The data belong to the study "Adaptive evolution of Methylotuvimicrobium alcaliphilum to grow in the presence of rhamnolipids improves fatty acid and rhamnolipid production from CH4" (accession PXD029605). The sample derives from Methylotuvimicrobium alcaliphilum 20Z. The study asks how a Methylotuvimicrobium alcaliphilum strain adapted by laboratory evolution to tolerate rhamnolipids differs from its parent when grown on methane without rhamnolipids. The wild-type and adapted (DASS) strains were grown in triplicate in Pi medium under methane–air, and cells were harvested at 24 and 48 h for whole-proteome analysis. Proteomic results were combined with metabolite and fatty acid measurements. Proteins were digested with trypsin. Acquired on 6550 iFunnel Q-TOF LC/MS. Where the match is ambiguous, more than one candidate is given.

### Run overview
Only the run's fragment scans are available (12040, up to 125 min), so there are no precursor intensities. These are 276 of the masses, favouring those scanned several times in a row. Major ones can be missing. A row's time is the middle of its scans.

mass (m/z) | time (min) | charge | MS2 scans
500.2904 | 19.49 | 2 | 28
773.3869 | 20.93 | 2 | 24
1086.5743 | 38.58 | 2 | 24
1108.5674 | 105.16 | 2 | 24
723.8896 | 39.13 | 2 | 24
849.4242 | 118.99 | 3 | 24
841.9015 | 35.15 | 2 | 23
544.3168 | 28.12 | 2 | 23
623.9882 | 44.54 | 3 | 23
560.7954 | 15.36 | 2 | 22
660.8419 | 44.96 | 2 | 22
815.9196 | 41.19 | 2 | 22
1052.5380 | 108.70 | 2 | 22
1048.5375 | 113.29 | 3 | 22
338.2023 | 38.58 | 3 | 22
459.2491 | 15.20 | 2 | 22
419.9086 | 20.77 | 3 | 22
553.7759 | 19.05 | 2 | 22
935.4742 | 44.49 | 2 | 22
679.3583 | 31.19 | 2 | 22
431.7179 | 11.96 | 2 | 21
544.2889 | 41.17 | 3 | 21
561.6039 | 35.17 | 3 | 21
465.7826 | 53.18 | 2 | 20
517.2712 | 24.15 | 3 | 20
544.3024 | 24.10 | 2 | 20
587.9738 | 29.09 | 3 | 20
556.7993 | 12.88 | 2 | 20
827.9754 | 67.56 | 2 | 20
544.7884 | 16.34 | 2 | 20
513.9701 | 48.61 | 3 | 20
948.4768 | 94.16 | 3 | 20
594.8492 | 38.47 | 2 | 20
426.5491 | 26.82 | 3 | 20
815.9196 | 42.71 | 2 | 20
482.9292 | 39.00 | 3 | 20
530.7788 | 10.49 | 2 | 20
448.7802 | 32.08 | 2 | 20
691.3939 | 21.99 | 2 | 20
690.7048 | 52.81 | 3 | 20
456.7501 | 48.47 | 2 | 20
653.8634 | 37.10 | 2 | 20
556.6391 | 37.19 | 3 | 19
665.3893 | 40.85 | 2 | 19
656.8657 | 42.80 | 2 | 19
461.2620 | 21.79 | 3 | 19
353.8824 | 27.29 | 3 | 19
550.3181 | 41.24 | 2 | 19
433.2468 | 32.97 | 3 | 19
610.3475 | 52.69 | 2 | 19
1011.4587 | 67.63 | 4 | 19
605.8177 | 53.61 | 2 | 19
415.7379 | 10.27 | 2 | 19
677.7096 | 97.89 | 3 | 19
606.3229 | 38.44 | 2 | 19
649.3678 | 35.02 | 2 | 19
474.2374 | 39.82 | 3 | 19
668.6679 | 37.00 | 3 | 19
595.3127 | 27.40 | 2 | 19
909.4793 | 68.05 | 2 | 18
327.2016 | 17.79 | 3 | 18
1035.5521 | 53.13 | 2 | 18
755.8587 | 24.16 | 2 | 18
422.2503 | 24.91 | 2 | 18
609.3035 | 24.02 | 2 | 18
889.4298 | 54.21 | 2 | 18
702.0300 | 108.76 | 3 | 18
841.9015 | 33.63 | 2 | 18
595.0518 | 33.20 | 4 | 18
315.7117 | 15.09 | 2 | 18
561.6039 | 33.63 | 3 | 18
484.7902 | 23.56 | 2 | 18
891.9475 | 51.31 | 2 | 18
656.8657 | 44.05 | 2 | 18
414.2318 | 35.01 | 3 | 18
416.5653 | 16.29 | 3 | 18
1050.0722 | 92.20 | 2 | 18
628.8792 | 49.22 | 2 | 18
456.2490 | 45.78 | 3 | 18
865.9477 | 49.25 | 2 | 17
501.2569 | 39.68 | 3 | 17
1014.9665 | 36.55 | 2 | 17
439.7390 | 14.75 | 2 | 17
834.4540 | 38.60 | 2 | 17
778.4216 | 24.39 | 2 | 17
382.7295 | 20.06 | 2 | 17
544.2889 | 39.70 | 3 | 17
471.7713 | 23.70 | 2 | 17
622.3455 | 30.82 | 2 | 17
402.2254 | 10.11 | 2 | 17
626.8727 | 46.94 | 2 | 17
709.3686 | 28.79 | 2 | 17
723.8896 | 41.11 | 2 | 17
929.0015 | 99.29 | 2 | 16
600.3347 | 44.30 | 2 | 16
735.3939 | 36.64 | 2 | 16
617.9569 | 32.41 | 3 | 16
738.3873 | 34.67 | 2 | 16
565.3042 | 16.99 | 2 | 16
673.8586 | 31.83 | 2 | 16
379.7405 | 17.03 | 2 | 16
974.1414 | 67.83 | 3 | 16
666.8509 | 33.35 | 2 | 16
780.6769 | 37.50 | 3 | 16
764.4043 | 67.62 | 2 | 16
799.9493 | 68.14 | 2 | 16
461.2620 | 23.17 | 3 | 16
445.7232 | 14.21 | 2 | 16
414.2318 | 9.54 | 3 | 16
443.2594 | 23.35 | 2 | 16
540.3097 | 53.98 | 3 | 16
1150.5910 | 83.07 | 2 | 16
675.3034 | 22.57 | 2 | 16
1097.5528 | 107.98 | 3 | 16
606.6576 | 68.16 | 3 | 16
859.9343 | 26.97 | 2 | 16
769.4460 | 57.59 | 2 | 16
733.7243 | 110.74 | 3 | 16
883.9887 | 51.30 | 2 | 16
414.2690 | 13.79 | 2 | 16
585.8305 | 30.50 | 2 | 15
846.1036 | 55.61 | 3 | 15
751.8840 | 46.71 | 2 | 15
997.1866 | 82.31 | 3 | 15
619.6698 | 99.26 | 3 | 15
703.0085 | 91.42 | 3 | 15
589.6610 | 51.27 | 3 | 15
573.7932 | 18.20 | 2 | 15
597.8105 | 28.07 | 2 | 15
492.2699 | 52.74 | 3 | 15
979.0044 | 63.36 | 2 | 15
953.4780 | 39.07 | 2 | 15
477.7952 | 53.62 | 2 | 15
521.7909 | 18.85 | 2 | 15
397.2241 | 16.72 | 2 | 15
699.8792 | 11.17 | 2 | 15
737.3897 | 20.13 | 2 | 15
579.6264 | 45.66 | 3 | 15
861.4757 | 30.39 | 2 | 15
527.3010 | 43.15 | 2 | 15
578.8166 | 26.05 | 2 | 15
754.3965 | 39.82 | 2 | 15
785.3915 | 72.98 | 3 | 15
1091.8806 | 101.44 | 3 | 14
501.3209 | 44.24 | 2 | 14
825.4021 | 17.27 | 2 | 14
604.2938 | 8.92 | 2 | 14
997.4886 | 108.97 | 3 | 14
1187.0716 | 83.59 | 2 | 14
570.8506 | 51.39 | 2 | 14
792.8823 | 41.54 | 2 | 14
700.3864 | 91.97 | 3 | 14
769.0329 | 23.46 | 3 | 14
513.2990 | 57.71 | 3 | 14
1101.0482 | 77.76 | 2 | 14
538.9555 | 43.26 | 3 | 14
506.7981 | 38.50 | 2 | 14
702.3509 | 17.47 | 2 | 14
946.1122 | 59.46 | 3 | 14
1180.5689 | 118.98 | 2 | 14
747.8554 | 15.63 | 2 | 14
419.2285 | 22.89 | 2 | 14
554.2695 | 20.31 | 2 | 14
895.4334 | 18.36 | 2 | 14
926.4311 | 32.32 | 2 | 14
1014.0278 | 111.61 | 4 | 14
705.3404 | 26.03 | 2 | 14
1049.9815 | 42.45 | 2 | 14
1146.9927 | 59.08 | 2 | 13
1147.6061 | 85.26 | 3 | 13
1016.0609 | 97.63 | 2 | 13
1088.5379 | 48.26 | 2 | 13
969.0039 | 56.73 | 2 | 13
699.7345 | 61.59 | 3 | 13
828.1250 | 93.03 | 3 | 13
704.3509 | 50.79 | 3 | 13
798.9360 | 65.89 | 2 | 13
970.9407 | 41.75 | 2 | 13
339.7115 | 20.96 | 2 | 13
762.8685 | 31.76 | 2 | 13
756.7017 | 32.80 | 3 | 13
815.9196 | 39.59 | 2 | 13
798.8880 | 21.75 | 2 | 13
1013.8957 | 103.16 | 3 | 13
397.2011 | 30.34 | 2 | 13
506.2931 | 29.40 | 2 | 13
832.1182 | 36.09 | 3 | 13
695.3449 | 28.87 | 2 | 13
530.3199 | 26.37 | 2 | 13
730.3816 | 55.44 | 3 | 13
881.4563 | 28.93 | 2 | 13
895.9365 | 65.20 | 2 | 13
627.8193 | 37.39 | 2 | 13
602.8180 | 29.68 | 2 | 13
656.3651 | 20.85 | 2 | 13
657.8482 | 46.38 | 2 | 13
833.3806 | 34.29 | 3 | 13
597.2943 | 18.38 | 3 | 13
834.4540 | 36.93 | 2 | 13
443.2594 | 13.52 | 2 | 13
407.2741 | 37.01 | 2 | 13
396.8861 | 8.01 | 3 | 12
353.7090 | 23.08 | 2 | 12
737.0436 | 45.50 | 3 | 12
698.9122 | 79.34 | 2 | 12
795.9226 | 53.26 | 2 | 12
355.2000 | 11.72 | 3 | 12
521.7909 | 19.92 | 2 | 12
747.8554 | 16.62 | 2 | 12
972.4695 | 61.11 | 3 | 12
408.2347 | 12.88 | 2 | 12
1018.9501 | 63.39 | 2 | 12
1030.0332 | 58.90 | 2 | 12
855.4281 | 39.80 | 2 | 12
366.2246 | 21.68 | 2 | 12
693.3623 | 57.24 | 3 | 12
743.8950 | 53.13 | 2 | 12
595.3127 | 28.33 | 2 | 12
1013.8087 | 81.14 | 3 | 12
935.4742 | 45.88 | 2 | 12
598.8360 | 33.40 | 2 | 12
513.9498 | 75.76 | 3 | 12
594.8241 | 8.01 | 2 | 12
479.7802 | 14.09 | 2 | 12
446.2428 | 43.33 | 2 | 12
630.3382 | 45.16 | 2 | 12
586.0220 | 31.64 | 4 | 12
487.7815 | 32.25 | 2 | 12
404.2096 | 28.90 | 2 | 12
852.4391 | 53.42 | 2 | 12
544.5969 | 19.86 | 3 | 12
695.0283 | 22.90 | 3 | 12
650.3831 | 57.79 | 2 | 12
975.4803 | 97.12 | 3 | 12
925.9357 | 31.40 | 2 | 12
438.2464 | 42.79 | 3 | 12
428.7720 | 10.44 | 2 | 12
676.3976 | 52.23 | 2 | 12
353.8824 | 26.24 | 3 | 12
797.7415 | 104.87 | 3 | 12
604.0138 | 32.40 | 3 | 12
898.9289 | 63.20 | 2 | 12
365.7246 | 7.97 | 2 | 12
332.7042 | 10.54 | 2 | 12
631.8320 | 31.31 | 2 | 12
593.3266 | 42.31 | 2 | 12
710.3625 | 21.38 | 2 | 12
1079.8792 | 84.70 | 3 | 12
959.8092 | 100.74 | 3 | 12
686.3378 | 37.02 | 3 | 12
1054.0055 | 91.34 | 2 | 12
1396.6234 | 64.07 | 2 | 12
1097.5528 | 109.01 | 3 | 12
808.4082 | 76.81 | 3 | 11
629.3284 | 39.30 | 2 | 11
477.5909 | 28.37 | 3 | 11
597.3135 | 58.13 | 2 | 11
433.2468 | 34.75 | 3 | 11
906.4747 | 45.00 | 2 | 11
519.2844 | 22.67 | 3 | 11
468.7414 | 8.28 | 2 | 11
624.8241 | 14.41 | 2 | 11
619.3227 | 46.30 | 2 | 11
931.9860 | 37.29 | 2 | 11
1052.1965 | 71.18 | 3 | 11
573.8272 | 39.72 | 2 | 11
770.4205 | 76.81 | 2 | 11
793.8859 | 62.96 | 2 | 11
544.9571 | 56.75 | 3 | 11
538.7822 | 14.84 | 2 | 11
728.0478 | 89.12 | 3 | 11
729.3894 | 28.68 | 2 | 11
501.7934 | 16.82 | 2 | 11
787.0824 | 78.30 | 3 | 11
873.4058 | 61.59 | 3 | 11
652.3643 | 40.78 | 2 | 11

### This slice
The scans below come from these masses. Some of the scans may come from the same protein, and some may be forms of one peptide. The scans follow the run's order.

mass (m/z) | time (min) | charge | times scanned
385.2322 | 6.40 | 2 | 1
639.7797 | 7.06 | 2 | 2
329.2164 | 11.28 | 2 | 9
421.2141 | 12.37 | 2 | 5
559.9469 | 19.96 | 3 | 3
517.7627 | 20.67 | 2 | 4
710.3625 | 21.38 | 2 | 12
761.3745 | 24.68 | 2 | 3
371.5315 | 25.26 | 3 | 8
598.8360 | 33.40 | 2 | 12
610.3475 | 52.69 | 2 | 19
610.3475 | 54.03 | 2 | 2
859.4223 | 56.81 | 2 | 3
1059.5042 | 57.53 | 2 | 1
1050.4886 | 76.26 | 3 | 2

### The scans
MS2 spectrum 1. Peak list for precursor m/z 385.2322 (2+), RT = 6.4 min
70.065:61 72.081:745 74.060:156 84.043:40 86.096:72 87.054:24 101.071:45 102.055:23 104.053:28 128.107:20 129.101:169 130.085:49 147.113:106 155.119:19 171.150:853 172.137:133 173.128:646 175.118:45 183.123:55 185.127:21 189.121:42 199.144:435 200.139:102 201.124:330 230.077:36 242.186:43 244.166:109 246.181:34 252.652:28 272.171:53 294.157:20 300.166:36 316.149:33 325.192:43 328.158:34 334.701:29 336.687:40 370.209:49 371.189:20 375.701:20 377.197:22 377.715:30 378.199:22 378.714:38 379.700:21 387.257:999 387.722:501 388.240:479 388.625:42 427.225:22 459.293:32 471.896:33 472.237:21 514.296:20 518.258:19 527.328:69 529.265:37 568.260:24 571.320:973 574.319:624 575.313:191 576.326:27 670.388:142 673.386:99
What it could be:
1. VVGGNVPK, almost certain
Protein: Elongation factor G (fusA, G4T3R0)
Ions assigned:
70.065 imm(P)
72.081 imm(V)
87.054 imm(N)
129.101 y1-18
130.085 y1-17
147.113 y1
171.150 a2
199.144 b2
244.166 y2
514.296 y5
571.320 y6
670.388 y7

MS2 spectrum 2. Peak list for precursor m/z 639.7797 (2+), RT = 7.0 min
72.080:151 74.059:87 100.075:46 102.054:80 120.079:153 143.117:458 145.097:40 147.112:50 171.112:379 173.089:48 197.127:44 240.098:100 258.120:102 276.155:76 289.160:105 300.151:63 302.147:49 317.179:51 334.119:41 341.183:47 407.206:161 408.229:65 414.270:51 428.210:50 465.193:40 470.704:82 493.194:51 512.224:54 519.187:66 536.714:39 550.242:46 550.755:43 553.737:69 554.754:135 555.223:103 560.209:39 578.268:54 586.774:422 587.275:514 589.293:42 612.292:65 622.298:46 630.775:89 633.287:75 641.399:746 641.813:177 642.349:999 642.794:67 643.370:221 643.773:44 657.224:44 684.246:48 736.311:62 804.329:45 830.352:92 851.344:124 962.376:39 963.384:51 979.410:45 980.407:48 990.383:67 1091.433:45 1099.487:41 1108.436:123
What it could be:
1. AVEQDDDVMEK, almost certain
Protein: Elongation factor G (fusA, G4T3R0)
Ions assigned:
72.080 imm(V)
102.054 imm(E)
143.117 a2
147.112 y1
171.112 b2
276.155 y2
300.151 b3
302.147 y5-18^2+
428.210 b4
630.775 parent-18^2+
736.311 y6
851.344 y7
962.376 y8-17
979.410 y8
980.407 y8 isotope
1091.433 y9-17
1108.436 y9

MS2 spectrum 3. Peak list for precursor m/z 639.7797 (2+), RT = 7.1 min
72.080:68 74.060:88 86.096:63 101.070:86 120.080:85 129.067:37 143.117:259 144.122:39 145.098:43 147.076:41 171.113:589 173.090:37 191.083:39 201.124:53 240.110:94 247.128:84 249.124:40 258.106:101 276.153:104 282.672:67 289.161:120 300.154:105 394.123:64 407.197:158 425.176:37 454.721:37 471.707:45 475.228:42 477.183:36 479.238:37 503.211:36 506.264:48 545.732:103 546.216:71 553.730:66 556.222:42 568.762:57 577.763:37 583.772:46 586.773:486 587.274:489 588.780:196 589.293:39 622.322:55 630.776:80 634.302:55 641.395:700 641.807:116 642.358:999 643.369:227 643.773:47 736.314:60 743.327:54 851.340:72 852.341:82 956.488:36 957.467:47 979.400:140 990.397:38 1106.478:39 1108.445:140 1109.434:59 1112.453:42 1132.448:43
The same precursor as scan 2 and at about the same time. Recurring here: that scan's b2, b3, y2, y6, y7, y8 and y9.
What it could be:
1. AVEQDDDVMEK, almost certain
Protein: Elongation factor G (fusA, G4T3R0)
Ions assigned:
72.080 imm(V)
101.070 imm(Q)
143.117 a2
144.122 a2 isotope
171.113 b2
276.153 y2
300.154 b3
407.197 y3
506.264 y4
545.732 y9-18^2+
546.216 y9-17^2+
630.776 parent-18^2+
736.314 y6
851.340 y7
979.400 y8
1108.445 y9
1132.448 b10

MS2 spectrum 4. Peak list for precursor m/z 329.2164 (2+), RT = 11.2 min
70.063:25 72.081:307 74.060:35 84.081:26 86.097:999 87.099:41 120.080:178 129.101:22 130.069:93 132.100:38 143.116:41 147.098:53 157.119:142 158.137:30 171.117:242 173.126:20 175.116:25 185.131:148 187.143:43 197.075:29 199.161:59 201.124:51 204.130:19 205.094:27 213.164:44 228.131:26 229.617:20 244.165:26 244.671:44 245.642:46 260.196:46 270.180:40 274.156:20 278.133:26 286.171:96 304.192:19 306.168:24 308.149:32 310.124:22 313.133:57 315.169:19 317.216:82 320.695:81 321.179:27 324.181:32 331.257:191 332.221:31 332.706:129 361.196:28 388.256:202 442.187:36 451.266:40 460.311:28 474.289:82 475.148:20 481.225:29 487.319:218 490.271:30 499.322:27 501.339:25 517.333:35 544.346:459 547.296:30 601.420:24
What it could be:
1. LGVALGK, highly likely
Protein: Elongation factor G (fusA, G4T3R0)
Ions assigned:
72.081 imm(V)
84.081 imm(K-17)
86.097 imm(L/I)
87.099 imm(L/I) isotope
129.101 y1-18
143.116 a2
244.165 y5^2+
270.180 b3
317.216 y3
388.256 y4
487.319 y5
544.346 y6

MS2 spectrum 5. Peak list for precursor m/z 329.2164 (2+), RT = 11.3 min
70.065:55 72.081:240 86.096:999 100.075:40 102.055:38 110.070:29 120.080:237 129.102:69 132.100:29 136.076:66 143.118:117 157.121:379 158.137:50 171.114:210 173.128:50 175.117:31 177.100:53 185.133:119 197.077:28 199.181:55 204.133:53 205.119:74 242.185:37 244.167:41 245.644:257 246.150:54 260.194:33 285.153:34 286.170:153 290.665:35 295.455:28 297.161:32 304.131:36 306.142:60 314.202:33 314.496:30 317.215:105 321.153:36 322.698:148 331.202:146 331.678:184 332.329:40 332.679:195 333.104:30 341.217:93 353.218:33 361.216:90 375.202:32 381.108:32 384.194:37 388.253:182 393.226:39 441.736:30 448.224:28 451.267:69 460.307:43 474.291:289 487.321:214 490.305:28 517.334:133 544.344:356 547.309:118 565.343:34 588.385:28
Same precursor as scan 4 and at about the same time. Shared peaks include that scan's y3, y4, y5, y5^2+ and y6.
What it could be:
1. LGVALGK, almost certain
Protein: Elongation factor G (fusA, G4T3R0)
Ions assigned:
72.081 imm(V)
86.096 imm(L/I)
129.102 y1-18
143.118 a2
171.114 b2
204.133 y2
242.185 a3
244.167 y5^2+
317.215 y3
341.217 b4
388.253 y4
487.321 y5
544.344 y6

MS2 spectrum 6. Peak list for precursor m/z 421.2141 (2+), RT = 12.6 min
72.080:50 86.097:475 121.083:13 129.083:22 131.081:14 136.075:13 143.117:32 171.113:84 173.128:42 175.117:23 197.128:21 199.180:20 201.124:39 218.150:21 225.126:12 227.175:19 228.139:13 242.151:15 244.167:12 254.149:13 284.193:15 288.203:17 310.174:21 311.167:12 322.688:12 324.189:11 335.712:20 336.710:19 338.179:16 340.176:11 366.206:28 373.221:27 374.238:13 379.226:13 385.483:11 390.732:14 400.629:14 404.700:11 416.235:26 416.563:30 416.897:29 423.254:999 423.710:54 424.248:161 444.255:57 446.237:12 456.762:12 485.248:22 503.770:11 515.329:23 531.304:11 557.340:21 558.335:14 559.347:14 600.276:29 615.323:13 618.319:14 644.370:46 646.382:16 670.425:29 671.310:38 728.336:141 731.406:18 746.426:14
What it could be:
1. IGADFYR, almost certain
Protein: Elongation factor G (fusA, G4T3R0)
Ions assigned:
86.097 imm(L/I)
136.075 imm(Y)
143.117 a2
171.113 b2
175.117 y1
242.151 b3
338.179 y2
485.248 y3
600.276 y4
671.310 y5
728.336 y6

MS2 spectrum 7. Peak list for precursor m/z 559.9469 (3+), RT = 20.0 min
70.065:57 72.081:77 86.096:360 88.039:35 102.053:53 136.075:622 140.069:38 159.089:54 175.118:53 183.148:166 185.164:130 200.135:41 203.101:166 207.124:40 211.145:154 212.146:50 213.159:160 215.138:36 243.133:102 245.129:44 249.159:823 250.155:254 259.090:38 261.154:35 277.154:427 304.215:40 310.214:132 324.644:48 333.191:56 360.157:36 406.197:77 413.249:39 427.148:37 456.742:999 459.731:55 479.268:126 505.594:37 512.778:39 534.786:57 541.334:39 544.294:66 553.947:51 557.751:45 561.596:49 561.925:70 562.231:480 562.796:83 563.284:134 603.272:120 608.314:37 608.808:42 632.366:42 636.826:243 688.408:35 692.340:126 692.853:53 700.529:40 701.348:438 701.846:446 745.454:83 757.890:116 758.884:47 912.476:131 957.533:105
What it could be:
1. YLEGEEPDIDTLKR, almost certain
Protein: Elongation factor G (fusA, G4T3R0)
Ions assigned:
70.065 imm(P)
86.096 imm(L/I)
88.039 imm(D)
102.053 imm(E)
136.075 imm(Y)
175.118 y1
200.135 y3-17^2+
215.138 internal TL
243.133 internal LE
249.159 a2
259.090 internal EE
277.154 b2
406.197 b3
479.268 y8^2+
505.594 y13^3+
534.786 y9-18^2+
553.947 parent-18^3+
608.314 y10^2+
632.366 y5
636.826 y11^2+
692.340 y12-18^2+
701.348 y12^2+
701.846 y12^2+ isotope
745.454 y6
757.890 y13^2+
957.533 y8

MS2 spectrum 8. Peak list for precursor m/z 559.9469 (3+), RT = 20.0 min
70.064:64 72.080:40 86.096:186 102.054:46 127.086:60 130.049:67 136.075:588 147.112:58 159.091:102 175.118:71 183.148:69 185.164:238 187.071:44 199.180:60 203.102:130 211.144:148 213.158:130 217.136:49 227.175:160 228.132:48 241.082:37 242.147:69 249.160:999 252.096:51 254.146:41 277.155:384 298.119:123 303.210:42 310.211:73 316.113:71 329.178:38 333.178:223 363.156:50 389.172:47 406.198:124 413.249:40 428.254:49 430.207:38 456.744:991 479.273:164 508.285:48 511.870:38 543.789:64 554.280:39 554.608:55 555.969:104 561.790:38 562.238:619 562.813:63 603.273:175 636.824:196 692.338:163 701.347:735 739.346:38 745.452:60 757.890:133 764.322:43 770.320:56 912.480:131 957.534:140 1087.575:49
Same precursor as scan 7 and at about the same time. Recurring here: scan 7's b3, y1, y6, y8, y8^2+, y11^2+, y12^2+ and y13^2+.
What it could be:
1. YLEGEEPDIDTLKR, almost certain
Protein: Elongation factor G (fusA, G4T3R0)
Ions assigned:
70.064 imm(P)
86.096 imm(L/I)
102.054 imm(E)
136.075 imm(Y)
175.118 y1
187.071 internal EG
249.160 a2
277.155 b2
303.210 y2
316.113 internal EGE
406.198 b3
479.273 y8^2+
543.789 y9^2+
554.280 parent-17^3+
636.824 y11^2+
692.338 y12-18^2+
701.347 y12^2+
745.452 y6
757.890 y13^2+
957.534 y8

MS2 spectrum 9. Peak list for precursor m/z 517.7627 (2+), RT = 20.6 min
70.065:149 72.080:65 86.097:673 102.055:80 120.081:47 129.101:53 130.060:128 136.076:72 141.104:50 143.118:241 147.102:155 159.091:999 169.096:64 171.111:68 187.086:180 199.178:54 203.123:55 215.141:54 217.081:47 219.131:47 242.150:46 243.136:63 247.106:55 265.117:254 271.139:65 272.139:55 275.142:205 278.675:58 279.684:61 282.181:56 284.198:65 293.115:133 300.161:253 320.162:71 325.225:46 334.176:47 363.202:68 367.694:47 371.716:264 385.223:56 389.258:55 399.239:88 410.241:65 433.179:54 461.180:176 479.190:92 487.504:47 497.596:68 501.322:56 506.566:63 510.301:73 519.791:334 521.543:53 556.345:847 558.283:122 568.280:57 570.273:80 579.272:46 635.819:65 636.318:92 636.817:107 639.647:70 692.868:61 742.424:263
What it could be:
1. EYWPAIQK, about even
Protein: Elongation factor G (fusA, G4T3R0), if the peptide is right
Ions assigned:
70.065 imm(P)
86.097 imm(L/I)
102.055 a1
129.101 y1-18
136.076 imm(Y)
141.104 internal PA-28
159.091 imm(W)
169.096 internal PA
242.150 internal IQ
265.117 a2
278.675 y5^2+
282.181 internal PAI
293.115 b2
363.202 y6-17^2+
371.716 y6^2+
410.241 internal PAIQ
461.180 b3-18
479.190 b3
556.345 y5
742.424 y6

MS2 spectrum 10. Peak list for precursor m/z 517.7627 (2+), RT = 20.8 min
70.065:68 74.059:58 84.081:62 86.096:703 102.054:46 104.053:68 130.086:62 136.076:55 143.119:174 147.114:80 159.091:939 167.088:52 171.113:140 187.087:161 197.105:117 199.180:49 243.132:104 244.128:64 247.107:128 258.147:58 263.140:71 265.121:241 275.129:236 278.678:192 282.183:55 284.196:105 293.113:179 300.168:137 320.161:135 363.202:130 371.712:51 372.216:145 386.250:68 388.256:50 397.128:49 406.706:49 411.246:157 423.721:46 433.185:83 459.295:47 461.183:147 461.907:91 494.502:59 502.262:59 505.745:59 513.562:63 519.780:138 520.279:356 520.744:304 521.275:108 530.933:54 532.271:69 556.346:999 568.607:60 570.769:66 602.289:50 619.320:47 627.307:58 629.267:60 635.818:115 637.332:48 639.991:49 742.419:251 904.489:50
What it could be:
1. EYWPAIQK, highly likely
Protein: Elongation factor G (fusA, G4T3R0)
Ions assigned:
70.065 imm(P)
84.081 imm(K-17)
86.096 imm(L/I)
102.054 a1
130.086 y1-17
136.076 imm(Y)
147.114 y1
159.091 imm(W)
258.147 y2-17
265.121 a2
278.678 y5^2+
282.183 internal PAI
293.113 b2
363.202 y6-17^2+
371.712 y6^2+
388.256 y3
459.295 y4
461.183 b3-18
556.346 y5
629.267 b5-18
742.419 y6

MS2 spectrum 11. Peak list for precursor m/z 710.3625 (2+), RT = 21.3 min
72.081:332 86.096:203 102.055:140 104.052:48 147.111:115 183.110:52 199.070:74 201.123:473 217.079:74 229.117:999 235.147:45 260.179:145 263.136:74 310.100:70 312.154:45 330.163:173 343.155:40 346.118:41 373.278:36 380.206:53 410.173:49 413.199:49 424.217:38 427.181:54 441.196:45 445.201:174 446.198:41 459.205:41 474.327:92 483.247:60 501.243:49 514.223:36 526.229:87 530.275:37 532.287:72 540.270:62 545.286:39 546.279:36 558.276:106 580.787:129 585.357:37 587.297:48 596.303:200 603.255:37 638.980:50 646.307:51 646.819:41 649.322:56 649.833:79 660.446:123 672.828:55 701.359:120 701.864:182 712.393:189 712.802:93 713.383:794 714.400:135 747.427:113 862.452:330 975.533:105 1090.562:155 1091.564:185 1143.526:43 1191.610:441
What it could be:
1. VETDIDSGETILK, almost certain
Protein: Elongation factor G (fusA, G4T3R0)
Ions assigned:
72.081 imm(V)
86.096 imm(L/I)
102.055 imm(E)
147.111 y1
199.070 internal TD-18
201.123 a2
217.079 internal TD
229.117 b2
312.154 b3-18
330.163 b3
373.278 y3
427.181 b4-18
445.201 b4
459.205 internal ETDI
474.327 y4
540.270 b5-18
558.276 b5
585.357 y5-18
587.297 y11-18^2+
596.303 y11^2+
701.359 parent-18^2+
701.864 parent-17^2+
747.427 y7
862.452 y8
975.533 y9
1090.562 y10
1091.564 y10 isotope
1191.610 y11

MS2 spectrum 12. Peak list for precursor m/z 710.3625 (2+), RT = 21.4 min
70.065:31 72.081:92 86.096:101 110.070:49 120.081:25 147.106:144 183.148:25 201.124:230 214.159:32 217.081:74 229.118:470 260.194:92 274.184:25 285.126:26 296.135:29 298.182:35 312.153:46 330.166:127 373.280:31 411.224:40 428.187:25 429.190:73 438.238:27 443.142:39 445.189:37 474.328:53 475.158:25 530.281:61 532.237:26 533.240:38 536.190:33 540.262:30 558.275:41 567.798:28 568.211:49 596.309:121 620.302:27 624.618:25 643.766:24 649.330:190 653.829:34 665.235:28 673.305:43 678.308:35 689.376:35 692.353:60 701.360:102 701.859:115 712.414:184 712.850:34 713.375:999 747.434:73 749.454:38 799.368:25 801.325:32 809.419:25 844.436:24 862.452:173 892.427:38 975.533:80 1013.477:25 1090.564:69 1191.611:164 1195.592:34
Same precursor as scan 11 and at about the same time. Recurring here: scan 11's y3, y4, y7, y8, y9, y10, y11 and y11^2+.
What it could be:
1. VETDIDSGETILK, almost certain
Protein: Elongation factor G (fusA, G4T3R0)
Ions assigned:
72.081 imm(V)
86.096 imm(L/I)
201.124 a2
217.081 internal TD
229.118 b2
260.194 y2
312.153 b3-18
330.166 b3
373.280 y3
445.189 b4
474.328 y4
530.281 a5
540.262 b5-18
558.275 b5
596.309 y11^2+
673.305 b6
701.360 parent-18^2+
701.859 parent-17^2+
747.434 y7
844.436 y8-18
862.452 y8
975.533 y9
1090.564 y10
1191.611 y11

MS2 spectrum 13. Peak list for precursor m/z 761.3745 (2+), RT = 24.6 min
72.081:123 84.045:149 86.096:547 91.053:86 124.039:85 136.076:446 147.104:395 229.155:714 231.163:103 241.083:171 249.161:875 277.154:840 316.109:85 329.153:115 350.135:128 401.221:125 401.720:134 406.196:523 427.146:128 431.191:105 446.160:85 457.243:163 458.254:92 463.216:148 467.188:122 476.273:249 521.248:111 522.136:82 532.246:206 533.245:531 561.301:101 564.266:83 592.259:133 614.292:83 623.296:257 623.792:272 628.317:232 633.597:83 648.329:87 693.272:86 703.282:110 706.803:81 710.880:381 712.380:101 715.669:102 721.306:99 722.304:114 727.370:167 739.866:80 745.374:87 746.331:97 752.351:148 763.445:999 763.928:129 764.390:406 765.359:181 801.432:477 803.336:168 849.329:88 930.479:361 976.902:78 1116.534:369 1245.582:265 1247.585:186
Compared with scan 7, the neutral mass is about 156.08 Da lighter. The peaks in common include that scan's b2 and b3. Shifted by that mass, divided by the ion's charge: that scan's y5 to 476.273 (y4 here), y8 to 801.432 (y7 here), y8^2+ to 401.221 (y7^2+ here), y12^2+ to 623.296 (y11^2+ here).
What it could be:
1. YLEGEEPDIDTLK, highly likely
Protein: Elongation factor G (fusA, G4T3R0)
Ions assigned:
84.045 imm(E-18)
86.096 imm(L/I)
136.076 imm(Y)
249.161 a2
277.154 b2
401.221 y7^2+
406.196 b3
458.254 y4-18
463.216 b4
476.273 y4
564.266 a5
592.259 b5
614.292 y11-18^2+
623.296 y11^2+
703.282 b6-18
721.306 b6
752.351 parent-18^2+
801.432 y7
930.479 y8
1116.534 y10
1245.582 y11

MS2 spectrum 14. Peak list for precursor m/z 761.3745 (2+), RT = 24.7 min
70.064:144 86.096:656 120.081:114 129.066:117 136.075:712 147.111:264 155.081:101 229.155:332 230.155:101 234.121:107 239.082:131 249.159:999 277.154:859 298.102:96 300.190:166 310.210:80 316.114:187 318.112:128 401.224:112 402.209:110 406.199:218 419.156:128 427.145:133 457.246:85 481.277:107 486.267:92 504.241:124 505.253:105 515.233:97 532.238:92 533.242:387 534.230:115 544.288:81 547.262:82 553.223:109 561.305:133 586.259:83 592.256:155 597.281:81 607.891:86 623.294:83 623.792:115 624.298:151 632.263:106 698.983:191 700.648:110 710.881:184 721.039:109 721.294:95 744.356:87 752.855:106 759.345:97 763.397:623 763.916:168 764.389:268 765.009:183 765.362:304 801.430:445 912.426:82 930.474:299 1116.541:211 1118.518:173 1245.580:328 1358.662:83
The same precursor as scan 13 and at about the same time. Shared peaks include that scan's b5, b6, y7, y7^2+, y8, y10, y11 and y11^2+.
What it could be:
1. YLEGEEPDIDTLK, highly likely
Protein: Elongation factor G (fusA, G4T3R0)
Ions assigned:
70.064 imm(P)
86.096 imm(L/I)
136.075 imm(Y)
147.111 y1
249.159 a2
277.154 b2
298.102 internal EGE-18
316.114 internal EGE
401.224 y7^2+
406.199 b3
592.256 b5
623.294 y11^2+
623.792 y11^2+ isotope
624.298 y11^2+ 2nd isotope
721.294 b6
752.855 parent-17^2+
801.430 y7
930.474 y8
1116.541 y10
1245.580 y11
1358.662 y12

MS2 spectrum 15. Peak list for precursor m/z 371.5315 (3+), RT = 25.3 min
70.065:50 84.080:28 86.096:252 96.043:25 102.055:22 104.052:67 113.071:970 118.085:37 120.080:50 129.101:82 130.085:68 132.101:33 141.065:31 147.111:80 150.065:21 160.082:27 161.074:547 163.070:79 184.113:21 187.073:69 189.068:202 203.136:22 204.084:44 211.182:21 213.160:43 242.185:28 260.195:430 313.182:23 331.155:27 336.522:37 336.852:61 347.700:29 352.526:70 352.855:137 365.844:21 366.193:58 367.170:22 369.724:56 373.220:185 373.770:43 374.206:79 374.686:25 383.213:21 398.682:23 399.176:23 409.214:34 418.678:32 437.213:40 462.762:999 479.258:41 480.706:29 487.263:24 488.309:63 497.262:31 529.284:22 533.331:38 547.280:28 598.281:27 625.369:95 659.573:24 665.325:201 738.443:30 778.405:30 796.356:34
What it could be:
1. GMGELHLDIK, highly likely
Protein: Elongation factor G (fusA, G4T3R0)
Ions assigned:
84.080 imm(K-17)
86.096 imm(L/I)
102.055 imm(E)
104.052 imm(M)
129.101 y1-18
130.085 y1-17
147.111 y1
161.074 a2
189.068 b2
242.185 y2-18
260.195 y2
313.182 y5^2+
369.724 y6^2+
437.213 internal GELH
462.762 y8^2+
479.258 internal LHLD
488.309 y4
625.369 y5
738.443 y6

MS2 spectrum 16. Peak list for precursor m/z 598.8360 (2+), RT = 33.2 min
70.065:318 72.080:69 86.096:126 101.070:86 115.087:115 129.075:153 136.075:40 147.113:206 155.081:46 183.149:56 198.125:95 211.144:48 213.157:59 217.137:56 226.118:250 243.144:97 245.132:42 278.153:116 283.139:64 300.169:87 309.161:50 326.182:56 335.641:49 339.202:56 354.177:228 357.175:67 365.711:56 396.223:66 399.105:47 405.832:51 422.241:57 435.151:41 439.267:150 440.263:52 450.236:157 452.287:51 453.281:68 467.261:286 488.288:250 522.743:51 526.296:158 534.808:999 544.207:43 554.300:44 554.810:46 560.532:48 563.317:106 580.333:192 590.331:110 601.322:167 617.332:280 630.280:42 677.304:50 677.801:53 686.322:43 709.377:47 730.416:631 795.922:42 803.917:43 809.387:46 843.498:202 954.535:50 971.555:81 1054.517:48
What it could be:
1. AGPQLIEPIMK, almost certain
Protein: Elongation factor G (fusA, G4T3R0)
Ions assigned:
70.065 imm(P)
86.096 imm(L/I)
101.070 a2
147.113 y1
155.081 internal GP
183.149 internal PI-28
198.125 a3
211.144 internal PI
217.137 internal IM-28
226.118 b3
245.132 internal IM
278.153 y2
283.139 internal GPQ
326.182 a4
339.202 internal PQL
354.177 b4
365.711 y6^2+
396.223 internal GPQL
439.267 a5
450.236 b5-17
452.287 internal PQLI
467.261 b5
488.288 y4
526.296 y9-17^2+
534.808 y9^2+
554.810 y10-17^2+
563.317 y10^2+
590.331 parent-17^2+
617.332 y5
730.416 y6
843.498 y7
954.535 y8-17
971.555 y8

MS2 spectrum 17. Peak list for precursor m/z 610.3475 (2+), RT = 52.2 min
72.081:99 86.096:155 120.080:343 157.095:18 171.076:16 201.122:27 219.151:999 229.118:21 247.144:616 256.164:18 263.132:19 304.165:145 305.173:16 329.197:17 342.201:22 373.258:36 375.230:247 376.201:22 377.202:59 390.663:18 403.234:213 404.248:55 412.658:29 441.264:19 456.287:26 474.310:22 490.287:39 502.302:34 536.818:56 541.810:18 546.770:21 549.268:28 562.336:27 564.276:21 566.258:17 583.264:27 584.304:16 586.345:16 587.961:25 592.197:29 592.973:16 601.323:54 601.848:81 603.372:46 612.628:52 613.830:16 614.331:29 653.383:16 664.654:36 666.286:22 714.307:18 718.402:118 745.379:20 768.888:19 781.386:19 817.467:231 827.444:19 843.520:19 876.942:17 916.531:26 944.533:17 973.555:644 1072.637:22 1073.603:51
What it could be:
1. FVGVVDLLTEK, almost certain
Protein: Elongation factor G (fusA, G4T3R0)
Ions assigned:
72.081 imm(V)
86.096 imm(L/I)
120.080 imm(F)
201.122 internal DL-28
219.151 a2
229.118 internal DL
247.144 b2
256.164 internal VGV
304.165 b3
342.201 internal DLL
377.202 y3
403.234 b4
474.310 a5
490.287 y4
502.302 b5
536.818 y10^2+
586.345 y5-17
603.372 y5
718.402 y6
817.467 y7
916.531 y8
944.533 b9
973.555 y9
1072.637 y10

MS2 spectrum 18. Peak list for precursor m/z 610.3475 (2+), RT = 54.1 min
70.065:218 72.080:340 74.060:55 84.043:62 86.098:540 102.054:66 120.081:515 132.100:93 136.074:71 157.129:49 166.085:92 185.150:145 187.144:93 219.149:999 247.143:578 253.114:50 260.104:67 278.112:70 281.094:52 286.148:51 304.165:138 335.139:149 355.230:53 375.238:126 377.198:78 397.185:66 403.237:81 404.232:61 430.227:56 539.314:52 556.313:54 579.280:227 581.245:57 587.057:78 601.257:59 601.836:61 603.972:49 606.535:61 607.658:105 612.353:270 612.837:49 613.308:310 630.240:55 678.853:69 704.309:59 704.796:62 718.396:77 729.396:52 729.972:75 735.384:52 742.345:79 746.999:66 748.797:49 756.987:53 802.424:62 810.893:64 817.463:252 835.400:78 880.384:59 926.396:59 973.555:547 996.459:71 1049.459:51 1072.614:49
Same precursor as scan 17, but 2 min later. The peaks in common include scan 17's b2, b3, b4, y3, y6, y7, y9 and y10.
What it could be:
1. FVGVVDLLTEK, almost certain
Protein: Elongation factor G (fusA, G4T3R0)
Ions assigned:
72.080 imm(V)
74.060 imm(T)
84.043 imm(E-18)
86.098 imm(L/I)
102.054 imm(E)
120.081 imm(F)
219.149 a2
247.143 b2
304.165 b3
355.230 internal VGVV
375.238 a4
377.198 y3
403.237 b4
601.836 parent-17^2+
718.396 y6
817.463 y7
973.555 y9
1072.614 y10

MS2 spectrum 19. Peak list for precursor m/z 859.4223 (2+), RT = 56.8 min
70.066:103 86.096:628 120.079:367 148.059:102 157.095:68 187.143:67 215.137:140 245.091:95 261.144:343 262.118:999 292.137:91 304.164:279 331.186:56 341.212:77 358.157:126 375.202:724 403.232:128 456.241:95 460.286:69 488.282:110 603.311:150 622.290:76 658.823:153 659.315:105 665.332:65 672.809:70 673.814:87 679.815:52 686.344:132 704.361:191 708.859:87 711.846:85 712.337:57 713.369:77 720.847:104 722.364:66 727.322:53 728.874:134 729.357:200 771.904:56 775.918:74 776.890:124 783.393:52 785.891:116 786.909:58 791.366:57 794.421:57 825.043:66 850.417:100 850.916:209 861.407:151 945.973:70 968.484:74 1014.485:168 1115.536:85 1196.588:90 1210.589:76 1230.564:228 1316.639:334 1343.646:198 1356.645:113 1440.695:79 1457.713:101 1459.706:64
What it could be:
1. FNIIDTPGHVDFTIE, almost certain
Protein: Elongation factor G (fusA, G4T3R0)
Ions assigned:
70.066 imm(P)
86.096 imm(L/I)
120.079 imm(F)
148.059 y1
187.143 internal TI-28
215.137 internal TI
245.091 b2-17
261.144 y2
262.118 b2
292.137 internal PGH
375.202 b3
488.282 b4
603.311 b5
686.344 b6-18
704.361 b6
720.847 b13-17^2+
728.874 y13^2+
729.357 b13^2+
776.890 b14-18^2+
783.393 b7-18
785.891 b14^2+
850.417 parent-18^2+
850.916 parent-17^2+
1014.485 y9
1115.536 y10
1230.564 y11
1343.646 y12
1356.645 b12
1440.695 b13-17
1457.713 b13

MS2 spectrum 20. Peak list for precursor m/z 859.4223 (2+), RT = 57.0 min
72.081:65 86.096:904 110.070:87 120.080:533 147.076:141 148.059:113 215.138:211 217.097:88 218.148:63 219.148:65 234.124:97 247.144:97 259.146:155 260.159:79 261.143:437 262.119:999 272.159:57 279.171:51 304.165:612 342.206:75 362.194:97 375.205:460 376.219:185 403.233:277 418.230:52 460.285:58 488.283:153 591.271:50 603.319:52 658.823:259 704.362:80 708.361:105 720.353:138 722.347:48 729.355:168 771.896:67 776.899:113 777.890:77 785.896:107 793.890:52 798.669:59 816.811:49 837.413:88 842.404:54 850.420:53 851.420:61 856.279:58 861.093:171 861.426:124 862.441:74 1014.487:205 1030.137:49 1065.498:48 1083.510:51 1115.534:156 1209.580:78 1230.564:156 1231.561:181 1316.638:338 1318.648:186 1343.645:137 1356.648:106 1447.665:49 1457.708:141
Same precursor as scan 19 and at about the same time. Shared peaks include scan 19's b13^2+, b14^2+, y1, y2, y9, y10, y11 and y12.
What it could be:
1. FNIIDTPGHVDFTIE, almost certain
Protein: Elongation factor G (fusA, G4T3R0)
Ions assigned:
72.081 imm(V)
86.096 imm(L/I)
110.070 imm(H)
120.080 imm(F)
148.059 y1
215.138 internal TI
234.124 a2
261.143 y2
262.119 b2
362.194 y3
375.205 b3
488.283 b4
603.319 b5
704.362 b6
720.353 b13-18^2+
729.355 b13^2+
776.899 b14-18^2+
785.896 b14^2+
842.404 y7-18
850.420 parent-18^2+
1014.487 y9
1115.534 y10
1209.580 b11
1230.564 y11
1231.561 y11 isotope
1343.645 y12
1356.648 b12
1457.708 b13

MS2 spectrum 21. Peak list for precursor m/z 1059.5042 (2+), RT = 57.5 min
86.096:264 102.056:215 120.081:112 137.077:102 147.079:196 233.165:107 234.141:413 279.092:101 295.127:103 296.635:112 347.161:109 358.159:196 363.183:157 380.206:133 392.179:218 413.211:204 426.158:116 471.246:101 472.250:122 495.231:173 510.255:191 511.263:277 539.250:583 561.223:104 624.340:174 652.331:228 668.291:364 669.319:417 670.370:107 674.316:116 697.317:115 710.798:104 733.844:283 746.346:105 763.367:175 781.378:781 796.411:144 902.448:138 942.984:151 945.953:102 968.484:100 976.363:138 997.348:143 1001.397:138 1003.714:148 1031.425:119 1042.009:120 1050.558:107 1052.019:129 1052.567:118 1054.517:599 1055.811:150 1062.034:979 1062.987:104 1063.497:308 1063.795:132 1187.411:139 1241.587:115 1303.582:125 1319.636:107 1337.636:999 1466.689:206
What it could be:
1. IDYFIEPGEPGSGFVFESK, highly likely
Protein: Elongation factor G (fusA, G4T3R0)
Ions assigned:
86.096 imm(L/I)
102.056 imm(E)
120.081 imm(F)
234.141 y2
363.183 y3
392.179 b3
510.255 y4
539.250 b4
624.340 a5
652.331 b5
669.319 y13^2+
733.844 y14^2+
763.367 b6-18
781.378 b6
1054.517 y10
1319.636 y13-18
1337.636 y13
1466.689 y14

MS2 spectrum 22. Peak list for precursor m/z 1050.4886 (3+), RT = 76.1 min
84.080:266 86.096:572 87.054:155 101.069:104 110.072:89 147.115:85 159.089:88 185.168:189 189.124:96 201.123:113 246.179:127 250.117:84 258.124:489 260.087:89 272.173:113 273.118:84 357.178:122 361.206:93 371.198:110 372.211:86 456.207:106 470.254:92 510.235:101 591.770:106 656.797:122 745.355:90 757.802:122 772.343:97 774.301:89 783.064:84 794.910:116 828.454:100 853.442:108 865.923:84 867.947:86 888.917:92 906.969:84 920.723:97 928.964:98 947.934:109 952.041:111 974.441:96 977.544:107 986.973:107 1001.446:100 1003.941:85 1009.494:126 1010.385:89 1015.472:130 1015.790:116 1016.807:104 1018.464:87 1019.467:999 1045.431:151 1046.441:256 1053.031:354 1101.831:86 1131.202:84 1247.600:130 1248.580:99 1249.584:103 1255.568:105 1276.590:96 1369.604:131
What it could be:
1. AWIWDNSGDPLNYEIQDIPSDMVEDVK, highly likely
Protein: Elongation factor G (fusA, G4T3R0)
Ions assigned:
84.080 imm(K-17)
86.096 imm(L/I)
87.054 imm(N)
147.115 y1
159.089 imm(W)
246.179 y2
258.124 b2
260.087 internal SGD
357.178 internal IQD
361.206 y3
510.235 y9^2+
947.934 y16^2+
1001.446 y9-18
1019.467 y9
1045.431 b9
1255.568 b11
1369.604 b12

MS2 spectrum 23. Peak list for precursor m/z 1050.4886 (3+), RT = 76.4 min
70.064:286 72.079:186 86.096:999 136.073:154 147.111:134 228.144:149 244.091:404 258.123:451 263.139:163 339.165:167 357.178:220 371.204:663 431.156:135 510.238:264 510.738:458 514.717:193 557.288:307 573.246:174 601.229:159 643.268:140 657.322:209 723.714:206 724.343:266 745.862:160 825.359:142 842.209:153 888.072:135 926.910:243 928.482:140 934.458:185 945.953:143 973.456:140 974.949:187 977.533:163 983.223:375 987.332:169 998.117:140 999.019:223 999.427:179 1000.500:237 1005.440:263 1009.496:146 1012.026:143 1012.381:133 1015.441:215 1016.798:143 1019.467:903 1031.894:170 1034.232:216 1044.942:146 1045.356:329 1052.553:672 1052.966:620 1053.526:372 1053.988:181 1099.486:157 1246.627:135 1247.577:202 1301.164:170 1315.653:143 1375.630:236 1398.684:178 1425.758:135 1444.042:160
The same precursor as scan 22 and at about the same time. Shared peaks include scan 22's b2, y1, y9 and y9^2+.
What it could be:
1. AWIWDNSGDPLNYEIQDIPSDMVEDVK, highly likely
Protein: Elongation factor G (fusA, G4T3R0)
Ions assigned:
70.064 imm(P)
72.079 imm(V)
86.096 imm(L/I)
136.073 imm(Y)
147.111 y1
258.123 b2
357.178 internal IQD
371.204 b3
431.156 internal PSDM
510.238 y9^2+
557.288 b4
1019.467 y9
1247.577 y11
1375.630 y12

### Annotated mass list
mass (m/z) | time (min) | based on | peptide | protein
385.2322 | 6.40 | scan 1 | VVGGNVPK | fusA
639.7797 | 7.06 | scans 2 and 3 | AVEQDDDVMEK | fusA
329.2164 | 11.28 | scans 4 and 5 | LGVALGK | fusA
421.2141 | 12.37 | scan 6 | IGADFYR | fusA
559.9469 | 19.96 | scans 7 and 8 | YLEGEEPDIDTLKR | fusA
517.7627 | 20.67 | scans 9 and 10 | EYWPAIQK | fusA
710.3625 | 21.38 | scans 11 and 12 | VETDIDSGETILK | fusA
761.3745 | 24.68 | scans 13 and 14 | YLEGEEPDIDTLK | fusA
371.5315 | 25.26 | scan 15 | GMGELHLDIK | fusA
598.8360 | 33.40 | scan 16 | AGPQLIEPIMK | fusA
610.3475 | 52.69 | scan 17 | FVGVVDLLTEK | fusA
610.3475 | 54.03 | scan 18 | FVGVVDLLTEK | fusA
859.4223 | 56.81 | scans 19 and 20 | FNIIDTPGHVDFTIE | fusA
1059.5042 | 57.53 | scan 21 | IDYFIEPGEPGSGFVFESK | fusA
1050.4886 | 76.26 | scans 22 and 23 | AWIWDNSGDPLNYEIQDIPSDMVEDVK | fusA

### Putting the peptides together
- Scans 1, 2, 3, 4, 5, 6, 7, 8, 10, 11, 12, 13, 14, 15, 16, 17, 18, 19, 20, 21, 22 and 23: 14 peptides of Elongation factor G (fusA, G4T3R0). These scans cover residues 74-88, 137-143, 169-206, 216-240, 420-426, 436-458, 506-540 and 593-603 of its 694 residues. Scan 9 may belong here too.